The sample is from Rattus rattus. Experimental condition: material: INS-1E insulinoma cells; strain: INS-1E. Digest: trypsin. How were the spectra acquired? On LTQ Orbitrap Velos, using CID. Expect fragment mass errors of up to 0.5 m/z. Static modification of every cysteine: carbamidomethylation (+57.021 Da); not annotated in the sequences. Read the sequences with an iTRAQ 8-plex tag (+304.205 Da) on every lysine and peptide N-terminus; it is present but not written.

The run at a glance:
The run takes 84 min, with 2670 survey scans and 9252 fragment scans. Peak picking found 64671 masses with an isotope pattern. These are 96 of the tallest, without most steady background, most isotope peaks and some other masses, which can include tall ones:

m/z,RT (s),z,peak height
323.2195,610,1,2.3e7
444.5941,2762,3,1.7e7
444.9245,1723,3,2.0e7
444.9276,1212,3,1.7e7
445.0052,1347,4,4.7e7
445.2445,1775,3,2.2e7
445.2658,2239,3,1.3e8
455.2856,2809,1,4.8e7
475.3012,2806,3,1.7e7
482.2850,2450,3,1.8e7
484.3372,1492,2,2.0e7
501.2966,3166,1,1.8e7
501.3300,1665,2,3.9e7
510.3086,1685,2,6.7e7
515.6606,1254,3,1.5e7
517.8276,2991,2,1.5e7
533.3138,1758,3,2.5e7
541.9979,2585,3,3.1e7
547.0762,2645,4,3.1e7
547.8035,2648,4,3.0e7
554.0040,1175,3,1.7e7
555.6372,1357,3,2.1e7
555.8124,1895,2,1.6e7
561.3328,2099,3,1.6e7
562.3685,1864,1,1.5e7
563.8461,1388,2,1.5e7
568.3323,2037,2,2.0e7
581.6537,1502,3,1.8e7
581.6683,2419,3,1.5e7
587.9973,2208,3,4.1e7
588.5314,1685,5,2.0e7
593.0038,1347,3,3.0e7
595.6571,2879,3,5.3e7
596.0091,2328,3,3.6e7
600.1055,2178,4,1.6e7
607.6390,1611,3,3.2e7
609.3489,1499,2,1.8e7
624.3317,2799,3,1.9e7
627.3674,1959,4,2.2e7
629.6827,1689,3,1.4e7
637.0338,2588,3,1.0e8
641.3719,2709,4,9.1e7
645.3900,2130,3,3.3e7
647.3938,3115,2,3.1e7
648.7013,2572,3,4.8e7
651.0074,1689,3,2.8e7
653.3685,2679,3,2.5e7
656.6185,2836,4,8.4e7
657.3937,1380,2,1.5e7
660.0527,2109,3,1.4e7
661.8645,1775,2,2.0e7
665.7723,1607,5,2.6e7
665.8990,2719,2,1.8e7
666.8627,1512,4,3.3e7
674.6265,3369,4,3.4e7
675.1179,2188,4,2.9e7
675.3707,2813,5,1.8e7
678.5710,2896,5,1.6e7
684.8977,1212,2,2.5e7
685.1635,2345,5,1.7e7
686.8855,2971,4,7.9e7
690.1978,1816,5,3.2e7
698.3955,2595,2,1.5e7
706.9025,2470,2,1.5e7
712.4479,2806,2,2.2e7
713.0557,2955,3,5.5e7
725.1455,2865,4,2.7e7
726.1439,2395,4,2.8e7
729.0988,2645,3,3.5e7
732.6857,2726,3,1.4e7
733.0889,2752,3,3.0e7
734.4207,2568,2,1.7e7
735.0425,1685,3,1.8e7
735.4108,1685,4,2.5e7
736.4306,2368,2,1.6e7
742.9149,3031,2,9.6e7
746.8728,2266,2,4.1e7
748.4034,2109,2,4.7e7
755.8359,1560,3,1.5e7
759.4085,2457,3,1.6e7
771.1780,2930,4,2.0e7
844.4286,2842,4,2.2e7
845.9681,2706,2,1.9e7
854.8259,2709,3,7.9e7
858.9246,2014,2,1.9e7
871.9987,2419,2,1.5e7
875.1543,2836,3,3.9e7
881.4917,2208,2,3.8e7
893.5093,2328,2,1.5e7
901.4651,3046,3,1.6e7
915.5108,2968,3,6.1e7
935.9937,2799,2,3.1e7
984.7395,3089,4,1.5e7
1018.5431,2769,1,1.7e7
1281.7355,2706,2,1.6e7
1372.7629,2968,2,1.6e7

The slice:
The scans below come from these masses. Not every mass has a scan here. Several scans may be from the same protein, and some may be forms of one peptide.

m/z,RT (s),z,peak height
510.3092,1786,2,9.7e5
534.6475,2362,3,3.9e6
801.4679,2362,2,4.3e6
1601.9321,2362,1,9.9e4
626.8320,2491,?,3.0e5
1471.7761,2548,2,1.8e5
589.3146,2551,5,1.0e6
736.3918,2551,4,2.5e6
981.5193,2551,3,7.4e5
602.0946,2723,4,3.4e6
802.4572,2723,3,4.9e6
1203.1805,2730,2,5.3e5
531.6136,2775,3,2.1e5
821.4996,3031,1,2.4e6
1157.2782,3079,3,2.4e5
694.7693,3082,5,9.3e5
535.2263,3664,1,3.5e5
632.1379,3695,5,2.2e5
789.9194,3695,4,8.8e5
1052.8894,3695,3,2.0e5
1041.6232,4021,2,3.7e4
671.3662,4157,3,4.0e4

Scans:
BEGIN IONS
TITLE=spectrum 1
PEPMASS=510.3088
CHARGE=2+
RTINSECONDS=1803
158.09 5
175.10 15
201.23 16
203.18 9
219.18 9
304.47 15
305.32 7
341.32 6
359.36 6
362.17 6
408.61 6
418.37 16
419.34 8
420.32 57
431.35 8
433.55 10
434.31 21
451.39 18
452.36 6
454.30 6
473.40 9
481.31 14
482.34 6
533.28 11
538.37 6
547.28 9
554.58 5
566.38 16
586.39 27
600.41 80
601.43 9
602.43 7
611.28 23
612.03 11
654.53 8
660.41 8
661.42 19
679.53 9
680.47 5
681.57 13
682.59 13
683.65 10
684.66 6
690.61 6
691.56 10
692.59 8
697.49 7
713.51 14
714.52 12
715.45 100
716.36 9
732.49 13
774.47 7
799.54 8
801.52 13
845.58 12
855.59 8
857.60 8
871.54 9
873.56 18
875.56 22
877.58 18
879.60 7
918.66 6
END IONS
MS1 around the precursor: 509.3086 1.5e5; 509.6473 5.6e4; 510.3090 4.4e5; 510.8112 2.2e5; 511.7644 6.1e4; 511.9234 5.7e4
Fragment annotation: b5-NH3 (715.45); y6 or b3-H2O (586.39); b1 (434.31); b4 (661.42); y1 (175.10); b5 (732.49); b6 (845.58); b5-NH3+i (716.36); b2 (547.28); y5 (473.40); y3-H2O (341.32); y3 (359.36); y1-NH3 (158.09)
Peptide: ELGGALR
Match confidence: 0.60
From: RCG57573 (rCG_57573, A6JHX6, Rattus norvegicus), if the peptide is right

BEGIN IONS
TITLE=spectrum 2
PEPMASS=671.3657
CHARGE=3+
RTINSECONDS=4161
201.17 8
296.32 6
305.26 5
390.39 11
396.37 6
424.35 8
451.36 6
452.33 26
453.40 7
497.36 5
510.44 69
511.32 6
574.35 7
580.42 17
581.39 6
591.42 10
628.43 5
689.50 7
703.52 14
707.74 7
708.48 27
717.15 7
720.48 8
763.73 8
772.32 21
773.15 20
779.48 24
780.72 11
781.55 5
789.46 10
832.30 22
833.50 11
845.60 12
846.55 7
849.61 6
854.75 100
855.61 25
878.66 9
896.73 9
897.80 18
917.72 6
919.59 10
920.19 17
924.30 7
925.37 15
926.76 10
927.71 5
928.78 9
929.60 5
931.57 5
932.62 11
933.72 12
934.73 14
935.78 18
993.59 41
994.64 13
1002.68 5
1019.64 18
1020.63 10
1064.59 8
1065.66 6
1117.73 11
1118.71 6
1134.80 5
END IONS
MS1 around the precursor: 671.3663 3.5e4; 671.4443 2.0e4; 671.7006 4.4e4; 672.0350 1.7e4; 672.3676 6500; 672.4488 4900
Fragment annotation: y8²⁺ (510.44); b6 (993.59); b3 (708.48); b1 (452.33); b4 (779.48); y8 (1019.64); b2 (580.42); b6+i (994.64); b4²⁺ (390.39); b13²⁺ (919.59); y8+i (1020.63); y4 (591.42); b5 (878.66); b7 (1064.59); a1 (424.35); y5 (720.48); y12²⁺ (717.15); b1+i (453.40); y6 (849.61); b2+i (581.39); b7+i (1065.66); y4²⁺ (296.32); y9 (1134.80); y7-NH3 (931.57); y8-NH3 (1002.68)
Peptide: FQQAVDAVEEFLRR
Match confidence: 0.99
From: Cytokine-like nuclear factor N-PAC (Glyr1, Q5RKH0, Rattus norvegicus)

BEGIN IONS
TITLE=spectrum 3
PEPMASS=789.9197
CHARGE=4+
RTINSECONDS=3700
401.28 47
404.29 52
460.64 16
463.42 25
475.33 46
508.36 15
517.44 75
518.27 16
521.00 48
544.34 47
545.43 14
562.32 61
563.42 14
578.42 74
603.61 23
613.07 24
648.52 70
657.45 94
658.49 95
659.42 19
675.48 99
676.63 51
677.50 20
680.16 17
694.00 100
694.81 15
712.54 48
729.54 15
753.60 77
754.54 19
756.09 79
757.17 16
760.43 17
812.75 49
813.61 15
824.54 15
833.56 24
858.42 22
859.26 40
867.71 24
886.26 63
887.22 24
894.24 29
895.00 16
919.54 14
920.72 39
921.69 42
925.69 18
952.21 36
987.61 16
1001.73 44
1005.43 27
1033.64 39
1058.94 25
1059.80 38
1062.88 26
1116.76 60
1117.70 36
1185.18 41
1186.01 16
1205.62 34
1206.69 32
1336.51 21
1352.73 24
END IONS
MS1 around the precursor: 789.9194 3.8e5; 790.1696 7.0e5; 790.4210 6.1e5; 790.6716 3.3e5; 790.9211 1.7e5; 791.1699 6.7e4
Fragment annotation: b10²⁺ (694.00); b4 (675.48); b9²⁺ (658.49); b4-H2O (657.45); y11²⁺ (756.09); y6²⁺ (517.44); b8²⁺ (578.42); y13²⁺ (886.26); b3 (562.32); y17²⁺ (1116.76); b1 (404.29); b4+i (676.63); y12²⁺ (812.75); b7²⁺ (521.00); y10²⁺ (712.54); b3-H2O (544.34); y3 (401.28); b2 (475.33); y15²⁺ (1001.73); y14²⁺ (921.69); y18²⁺ (1185.18); y6 (1033.64); y8 (1205.62); y8+i (1206.69); b16²⁺ (1005.43); b17²⁺ (1062.88); y16²⁺ (1058.94); b6²⁺ (463.42); y9 (1352.73); b13²⁺ (867.71); y4 (833.56); y8²⁺ (603.61); b13-H2O²⁺ (858.42); b6 (925.69); b3-H2O+i (545.43); b3+i (563.42); b20³⁺ (919.54)
Peptide: VASILHDDCAFLSAFGDLSKPER
Match confidence: 0.99
From: Endoplasmic reticulum resident protein 44 (Erp44, A6KJF6, Rattus norvegicus)

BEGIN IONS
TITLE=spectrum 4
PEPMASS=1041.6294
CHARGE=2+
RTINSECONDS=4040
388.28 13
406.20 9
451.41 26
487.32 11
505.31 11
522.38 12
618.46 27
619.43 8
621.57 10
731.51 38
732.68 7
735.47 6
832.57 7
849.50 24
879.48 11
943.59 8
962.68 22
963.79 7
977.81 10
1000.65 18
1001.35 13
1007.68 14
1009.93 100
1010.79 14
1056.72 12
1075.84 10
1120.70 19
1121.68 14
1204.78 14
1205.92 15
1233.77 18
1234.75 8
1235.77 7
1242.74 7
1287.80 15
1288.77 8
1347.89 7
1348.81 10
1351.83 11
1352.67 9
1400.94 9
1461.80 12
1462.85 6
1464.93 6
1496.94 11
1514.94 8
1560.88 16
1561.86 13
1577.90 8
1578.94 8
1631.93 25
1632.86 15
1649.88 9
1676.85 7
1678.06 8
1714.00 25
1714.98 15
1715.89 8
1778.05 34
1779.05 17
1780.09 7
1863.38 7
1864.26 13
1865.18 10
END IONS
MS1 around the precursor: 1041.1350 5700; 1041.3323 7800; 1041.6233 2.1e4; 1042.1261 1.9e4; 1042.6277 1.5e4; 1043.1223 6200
Fragment annotation: b4 (731.51); b3 (618.46); y1 (451.41); b12 (1631.93); y5 (849.50); y6 (962.68); b7 (1120.70); b8 (1233.77); b11 (1560.88); b12+i (1632.86); b6 (1007.68); b7+i (1121.68); y8 (1204.78); b11+i (1561.86); b10 (1461.80); y2 (522.38); y9 (1351.83); b2-H2O (487.32); b2 (505.31); y7 (1075.84); y3 (621.57); y9+i (1352.67); b1 (406.20); b8+i (1234.75); y11+i (1578.94); y11 (1577.90); b3+i (619.43); b9 (1347.89); b4+i (732.68); y6+i (963.79); y5-NH3 (832.57); y4 (735.47); y10 (1464.93); b10+i (1462.85)
Peptide: TVLIM(ox)ELINNVAK
Match confidence: 0.99
From: ATP synthase F(1) complex catalytic subunit beta, mitochondrial (Atp5f1b, P10719, Rattus norvegicus)

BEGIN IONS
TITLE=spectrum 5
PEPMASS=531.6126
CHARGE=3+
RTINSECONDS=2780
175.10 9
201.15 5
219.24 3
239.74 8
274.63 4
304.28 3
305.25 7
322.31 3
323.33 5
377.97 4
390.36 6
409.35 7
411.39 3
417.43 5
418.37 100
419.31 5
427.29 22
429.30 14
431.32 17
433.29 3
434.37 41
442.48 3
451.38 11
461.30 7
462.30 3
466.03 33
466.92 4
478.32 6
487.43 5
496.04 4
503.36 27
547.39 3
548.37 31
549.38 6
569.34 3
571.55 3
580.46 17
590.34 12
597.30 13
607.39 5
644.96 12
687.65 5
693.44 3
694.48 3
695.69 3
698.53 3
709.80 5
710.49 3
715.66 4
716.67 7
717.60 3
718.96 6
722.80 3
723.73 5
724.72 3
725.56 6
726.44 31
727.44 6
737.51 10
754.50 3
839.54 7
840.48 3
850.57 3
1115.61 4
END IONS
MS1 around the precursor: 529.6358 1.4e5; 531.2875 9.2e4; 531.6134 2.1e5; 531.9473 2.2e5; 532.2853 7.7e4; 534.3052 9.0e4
Fragment annotation: b1 or y6²⁺ (434.37); b3 (726.44); y8²⁺ (580.46); b2 (597.30); y4-NH3 (590.34); y5-NH3 (737.51); y1 (175.10); y3²⁺ (239.74); y3-NH3 (461.30); b4 (839.54); y3 (478.32); b3+i (727.44); y4 (607.39); b6 (1115.61); y5²⁺ (377.97); y5 (754.50); a2 (569.34); b4+i (840.48); y4²⁺ (304.28); y3-NH3+i (462.30)
Peptide: EYELFEFRR
Match confidence: 0.99
From: Vacuolar protein sorting-associated protein 45 (Vps45, O08700, Rattus norvegicus)

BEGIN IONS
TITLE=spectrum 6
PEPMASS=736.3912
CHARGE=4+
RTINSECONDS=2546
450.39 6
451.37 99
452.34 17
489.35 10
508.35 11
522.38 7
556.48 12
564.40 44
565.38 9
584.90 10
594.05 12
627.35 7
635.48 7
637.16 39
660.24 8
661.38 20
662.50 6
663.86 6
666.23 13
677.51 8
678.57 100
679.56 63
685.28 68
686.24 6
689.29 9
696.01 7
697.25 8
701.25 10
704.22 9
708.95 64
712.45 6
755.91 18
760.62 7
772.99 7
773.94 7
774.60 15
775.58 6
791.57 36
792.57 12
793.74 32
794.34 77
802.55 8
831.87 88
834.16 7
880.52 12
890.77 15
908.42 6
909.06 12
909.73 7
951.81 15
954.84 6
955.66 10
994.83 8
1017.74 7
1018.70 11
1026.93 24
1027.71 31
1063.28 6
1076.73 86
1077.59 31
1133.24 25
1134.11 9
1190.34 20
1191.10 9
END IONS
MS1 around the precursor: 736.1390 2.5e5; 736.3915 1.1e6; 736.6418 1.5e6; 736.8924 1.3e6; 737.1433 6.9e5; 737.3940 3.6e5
Fragment annotation: y3 (678.57); y1 (451.37); b16²⁺ (1076.73); b15³⁺ (685.28); y2 (564.40); b13³⁺ (637.16); y4 (791.57); b17²⁺ (1133.24); b15²⁺ (1026.93); b18²⁺ (1190.34); b17³⁺ (755.91); y1+i (452.34); b12²⁺ or y5 (890.77); y4-NH3 (774.60); b14³⁺ (666.23); b11³⁺ (556.48); y4+i (792.57); b12³⁺ (594.05); b6²⁺ (489.35); y2+i (565.38); b8²⁺ (627.35); b10²⁺ (760.62); b9²⁺ (696.01); b11²⁺ (834.16); y7-NH3 (1017.74); y4-NH3+i (775.58); y10²⁺ (712.45)
Peptide: TREGNDLYHEM(ox)IESGVINLK
Match confidence: 0.99
From: ATP synthase F(1) complex catalytic subunit beta, mitochondrial (Atp5f1b, P10719, Rattus norvegicus)

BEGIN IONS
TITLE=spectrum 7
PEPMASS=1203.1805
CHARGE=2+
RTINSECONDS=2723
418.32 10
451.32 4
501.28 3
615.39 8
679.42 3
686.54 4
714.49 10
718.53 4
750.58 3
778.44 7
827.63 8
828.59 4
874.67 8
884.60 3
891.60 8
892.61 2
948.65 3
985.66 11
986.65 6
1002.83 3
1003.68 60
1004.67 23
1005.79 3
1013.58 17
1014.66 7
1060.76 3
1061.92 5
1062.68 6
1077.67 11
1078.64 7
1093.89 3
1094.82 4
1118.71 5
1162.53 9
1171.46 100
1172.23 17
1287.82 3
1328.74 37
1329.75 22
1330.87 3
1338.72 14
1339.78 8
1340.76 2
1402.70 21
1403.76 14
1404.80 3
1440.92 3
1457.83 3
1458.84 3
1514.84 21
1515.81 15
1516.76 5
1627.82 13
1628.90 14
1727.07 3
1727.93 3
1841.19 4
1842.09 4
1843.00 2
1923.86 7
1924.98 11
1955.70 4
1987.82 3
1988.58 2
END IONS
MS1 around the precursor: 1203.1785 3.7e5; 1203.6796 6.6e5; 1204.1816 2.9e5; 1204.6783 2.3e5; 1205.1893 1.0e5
Fragment annotation: y6 (1003.68); y9 (1328.74); y6+i (1004.67); y9+i (1329.75); b10 (1402.70); y11 (1514.84); y11+i (1515.81); b10+i (1403.76); y12+i (1628.90); y12 (1627.82); b7 (1077.67); y6-H2O or y15-H2O²⁺ (985.66); b1 (418.32); b5 (891.60); b4 (778.44); b7+i (1078.64); y7 (1118.71); y14 (1841.19); y4 (718.53); y1 (451.32); y10 (1457.83); a4 (750.58); b3 (679.42); y10+i (1458.84); b9 (1287.82); y10-NH3 (1440.92); b6 (948.65); b7-NH3 (1060.76); b5+i (892.61)
Peptide: IM(ox)NVIGEPIDERGPIK
Match confidence: 0.99
From: ATP synthase F(1) complex catalytic subunit beta, mitochondrial (Atp5f1b, P10719, Rattus norvegicus)

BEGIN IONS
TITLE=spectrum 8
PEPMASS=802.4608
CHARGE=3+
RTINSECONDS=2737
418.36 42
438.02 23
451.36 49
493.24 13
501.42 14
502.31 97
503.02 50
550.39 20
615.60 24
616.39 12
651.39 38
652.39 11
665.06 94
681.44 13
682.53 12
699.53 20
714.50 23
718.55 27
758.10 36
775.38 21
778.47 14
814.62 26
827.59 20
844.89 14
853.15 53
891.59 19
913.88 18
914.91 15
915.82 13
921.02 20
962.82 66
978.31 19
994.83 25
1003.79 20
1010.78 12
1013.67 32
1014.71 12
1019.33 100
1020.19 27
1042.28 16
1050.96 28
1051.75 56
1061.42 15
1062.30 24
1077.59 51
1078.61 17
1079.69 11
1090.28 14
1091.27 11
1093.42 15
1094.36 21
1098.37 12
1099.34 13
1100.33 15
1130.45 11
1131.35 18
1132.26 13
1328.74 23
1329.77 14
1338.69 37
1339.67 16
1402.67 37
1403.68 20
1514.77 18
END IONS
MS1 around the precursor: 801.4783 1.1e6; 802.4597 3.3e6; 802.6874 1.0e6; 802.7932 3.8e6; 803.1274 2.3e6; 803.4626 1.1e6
The same neutral mass as scan 7, at another charge and at about the same time. The peaks in common include scan 7's b5, b7, b10, y1, y4, y6, y9 and y11.
Fragment annotation: y6²⁺ (502.31); y9²⁺ (665.06); b7 (1077.59); y1 (451.36); b1 (418.36); a3 (651.39); b10 (1402.67); y11²⁺ (758.10); y4 (718.55); y12²⁺ (814.62); y15²⁺ (994.83); y9 (1328.74); y6 (1003.79); b10+i (1403.68); y14²⁺ (921.02); b5 (891.59); b15²⁺ (978.31); y11 (1514.77); b7+i (1078.61); y9+i (1329.77); b12²⁺ (844.89); b4 (778.47)
Peptide: IM(ox)NVIGEPIDERGPIK
Match confidence: 0.99
From: ATP synthase F(1) complex catalytic subunit beta, mitochondrial (Atp5f1b, P10719, Rattus norvegicus)

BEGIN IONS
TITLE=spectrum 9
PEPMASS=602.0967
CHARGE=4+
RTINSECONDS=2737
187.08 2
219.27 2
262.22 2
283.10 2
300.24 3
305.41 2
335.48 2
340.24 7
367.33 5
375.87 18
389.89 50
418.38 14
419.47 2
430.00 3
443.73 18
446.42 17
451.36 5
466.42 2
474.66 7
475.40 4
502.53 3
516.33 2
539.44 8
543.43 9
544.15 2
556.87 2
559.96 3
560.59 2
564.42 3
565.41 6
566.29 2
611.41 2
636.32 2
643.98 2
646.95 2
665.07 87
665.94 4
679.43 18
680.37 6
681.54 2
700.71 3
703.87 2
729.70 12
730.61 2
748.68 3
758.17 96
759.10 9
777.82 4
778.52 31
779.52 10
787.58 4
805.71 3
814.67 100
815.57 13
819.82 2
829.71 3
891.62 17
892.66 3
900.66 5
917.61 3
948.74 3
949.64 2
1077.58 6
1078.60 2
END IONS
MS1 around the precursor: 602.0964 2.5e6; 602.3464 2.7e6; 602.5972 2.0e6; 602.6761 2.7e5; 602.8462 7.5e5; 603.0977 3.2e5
Same neutral mass as scan 8, at another charge and at about the same time. The peaks in common include that scan's b4, b5, b7, y1, y6²⁺, y9²⁺, y11²⁺ and y12²⁺.
Fragment annotation: y12²⁺ (814.67); y11²⁺ (758.17); y9²⁺ (665.07); b4²⁺ (389.89); b4 (778.52); y9³⁺ (443.73); b3 (679.43); b5²⁺ (446.42); b5 (891.62); b1 (418.38); y10²⁺ (729.70); b4+i (779.52); y12³⁺ (543.43); b2 (565.41); b3+i (680.37); b7 (1077.58); y1 (451.36); y7²⁺ (559.96); b6 (948.74); y6²⁺ (502.53); b5+i (892.66); y2 (564.42); b2+i (566.29); b1+i (419.47); b7+i (1078.60); b6+i (949.64)
Peptide: IM(ox)NVIGEPIDERGPIK
Match confidence: 0.99
From: ATP synthase F(1) complex catalytic subunit beta, mitochondrial (Atp5f1b, P10719, Rattus norvegicus)

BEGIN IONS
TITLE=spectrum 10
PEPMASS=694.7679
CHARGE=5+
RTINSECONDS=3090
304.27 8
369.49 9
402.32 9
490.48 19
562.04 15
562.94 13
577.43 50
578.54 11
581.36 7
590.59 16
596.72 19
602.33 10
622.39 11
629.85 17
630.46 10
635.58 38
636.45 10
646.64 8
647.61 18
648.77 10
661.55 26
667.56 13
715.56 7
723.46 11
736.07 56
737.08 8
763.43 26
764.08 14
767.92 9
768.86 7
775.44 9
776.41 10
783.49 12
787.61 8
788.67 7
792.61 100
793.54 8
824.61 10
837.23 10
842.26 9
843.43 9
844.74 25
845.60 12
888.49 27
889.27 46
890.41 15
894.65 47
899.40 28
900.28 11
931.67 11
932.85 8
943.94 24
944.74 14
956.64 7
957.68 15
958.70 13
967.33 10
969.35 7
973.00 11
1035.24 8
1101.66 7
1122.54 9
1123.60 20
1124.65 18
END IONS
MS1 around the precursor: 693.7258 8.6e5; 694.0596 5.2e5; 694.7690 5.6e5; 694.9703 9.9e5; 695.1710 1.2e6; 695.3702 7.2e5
Fragment annotation: y11²⁺ (792.61); y10²⁺ (736.07); b7²⁺ (577.43); b13²⁺ (894.65); b5 (889.27); y13²⁺ (899.40); b3 or b9²⁺ (661.55); b11²⁺ (763.43); b14²⁺ (943.94); b5+i (890.41); y5 (622.39); y6 (723.46); y14²⁺ (973.00); b4 (776.41); b12²⁺ (837.23); y12²⁺ (842.26); y2-H2O (304.27); b16-H2O²⁺ (1035.24); y17-H2O²⁺ (1101.66); b21³⁺ (969.35)
Peptide: VRTDITYPAGFM(ox)DVISIDKTGENFR
Match confidence: 0.99
From: Small ribosomal subunit protein eS4 (Rps4x, P62703, Rattus norvegicus)

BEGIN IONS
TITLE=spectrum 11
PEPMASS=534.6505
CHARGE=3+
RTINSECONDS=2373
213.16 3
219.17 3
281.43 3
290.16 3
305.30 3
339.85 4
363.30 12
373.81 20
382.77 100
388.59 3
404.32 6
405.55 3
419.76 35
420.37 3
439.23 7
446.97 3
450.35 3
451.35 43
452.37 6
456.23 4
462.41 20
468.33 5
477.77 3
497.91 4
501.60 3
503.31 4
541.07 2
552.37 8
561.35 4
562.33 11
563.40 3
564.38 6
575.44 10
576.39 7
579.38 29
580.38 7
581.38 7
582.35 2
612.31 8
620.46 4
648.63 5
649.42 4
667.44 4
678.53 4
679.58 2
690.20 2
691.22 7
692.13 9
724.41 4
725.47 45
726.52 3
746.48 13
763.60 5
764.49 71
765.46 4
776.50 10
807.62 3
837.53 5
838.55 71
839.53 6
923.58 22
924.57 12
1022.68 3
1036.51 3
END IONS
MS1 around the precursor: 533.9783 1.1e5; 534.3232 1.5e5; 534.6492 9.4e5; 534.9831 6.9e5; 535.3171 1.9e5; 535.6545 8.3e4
Fragment annotation: y1 (451.35); y2 (579.38); y5 (923.58); y5²⁺ (462.41); b2-H2O (562.33); b4-NH3 (776.50); a2 (552.37); y3 (678.53); y6 (1022.68)
Peptide: FQVNMVQK
Match confidence: 0.98
From: Taste receptor type 2 member 103 (Tas2r103, Q67ET5, Rattus norvegicus)

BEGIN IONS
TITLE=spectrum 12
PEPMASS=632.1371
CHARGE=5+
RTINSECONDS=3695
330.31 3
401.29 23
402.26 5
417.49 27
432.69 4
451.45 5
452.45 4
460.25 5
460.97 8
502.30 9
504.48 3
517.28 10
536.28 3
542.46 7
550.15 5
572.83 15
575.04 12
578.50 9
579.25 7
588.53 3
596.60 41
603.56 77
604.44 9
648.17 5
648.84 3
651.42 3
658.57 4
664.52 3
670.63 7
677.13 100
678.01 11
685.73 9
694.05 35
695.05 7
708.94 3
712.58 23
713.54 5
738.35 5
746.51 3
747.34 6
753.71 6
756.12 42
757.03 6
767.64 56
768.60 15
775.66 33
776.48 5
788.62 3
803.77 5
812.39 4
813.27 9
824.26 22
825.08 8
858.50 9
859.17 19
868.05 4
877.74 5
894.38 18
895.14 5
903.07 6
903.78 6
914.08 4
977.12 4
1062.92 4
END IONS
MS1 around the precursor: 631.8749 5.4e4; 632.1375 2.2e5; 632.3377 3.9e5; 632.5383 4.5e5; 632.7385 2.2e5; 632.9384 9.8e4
Same neutral mass as scan 3, at another charge and at about the same time. Recurring here: that scan's b8²⁺, b10²⁺, y3, y6²⁺, y8²⁺, y10²⁺ and y11²⁺.
Fragment annotation: y9²⁺ (677.13); y8²⁺ (603.56); b11²⁺ (767.64); y11²⁺ (756.12); b10²⁺ (694.05); y4²⁺ (417.49); y3 (401.29); y10²⁺ (712.58); b12²⁺ (824.26); y7²⁺ (575.04); y6²⁺ (517.28); b8²⁺ (578.50); b13-H2O²⁺ (858.50); y5²⁺ (460.97); b14²⁺ (903.07); y3+i (402.26); b5 (788.62)
Peptide: VASILHDDCAFLSAFGDLSKPER
Match confidence: 0.99
From: Endoplasmic reticulum resident protein 44 (Erp44, A6KJF6, Rattus norvegicus)

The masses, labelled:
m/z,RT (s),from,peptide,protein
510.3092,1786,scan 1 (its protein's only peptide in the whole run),ELGGALR (uncertain),"RCG57573 (A6JHX6), if the peptide is right (rests on one peptide)"
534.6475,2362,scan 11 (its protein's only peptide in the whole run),FQVNMVQK,Tas2r103 (rests on one peptide)
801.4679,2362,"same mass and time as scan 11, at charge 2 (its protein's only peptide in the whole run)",FQVNMVQK,Tas2r103 (rests on one peptide)
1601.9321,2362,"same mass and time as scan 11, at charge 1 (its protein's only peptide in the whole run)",FQVNMVQK,Tas2r103 (rests on one peptide)
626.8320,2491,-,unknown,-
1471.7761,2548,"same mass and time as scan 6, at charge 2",TREGNDLYHEM(ox)IESGVINLK,Atp5f1b
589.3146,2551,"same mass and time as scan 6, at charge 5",TREGNDLYHEM(ox)IESGVINLK,Atp5f1b
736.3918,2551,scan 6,TREGNDLYHEM(ox)IESGVINLK,Atp5f1b
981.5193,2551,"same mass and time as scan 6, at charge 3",TREGNDLYHEM(ox)IESGVINLK,Atp5f1b
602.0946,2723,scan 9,IM(ox)NVIGEPIDERGPIK,Atp5f1b
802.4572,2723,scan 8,IM(ox)NVIGEPIDERGPIK,Atp5f1b
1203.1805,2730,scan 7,IM(ox)NVIGEPIDERGPIK,Atp5f1b
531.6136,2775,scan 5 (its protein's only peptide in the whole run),EYELFEFRR,Vps45 (rests on one peptide)
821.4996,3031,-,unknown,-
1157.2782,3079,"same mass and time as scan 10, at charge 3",VRTDITYPAGFM(ox)DVISIDKTGENFR,Rps4x
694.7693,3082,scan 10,VRTDITYPAGFM(ox)DVISIDKTGENFR,Rps4x
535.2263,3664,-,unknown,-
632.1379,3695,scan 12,VASILHDDCAFLSAFGDLSKPER,Erp44
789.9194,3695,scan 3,VASILHDDCAFLSAFGDLSKPER,Erp44
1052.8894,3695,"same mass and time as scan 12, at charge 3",VASILHDDCAFLSAFGDLSKPER,Erp44
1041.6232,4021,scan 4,TVLIM(ox)ELINNVAK,Atp5f1b
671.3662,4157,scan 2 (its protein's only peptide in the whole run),FQQAVDAVEEFLRR,Glyr1 (rests on one peptide)

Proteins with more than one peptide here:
- Scans 4, 6, 7, 8 and 9: 3 peptides of ATP synthase F(1) complex catalytic subunit beta, mitochondrial (Atp5f1b, P10719, Rattus norvegicus). These scans cover residues 144-159, 213-225 and 240-259 of its 529 residues.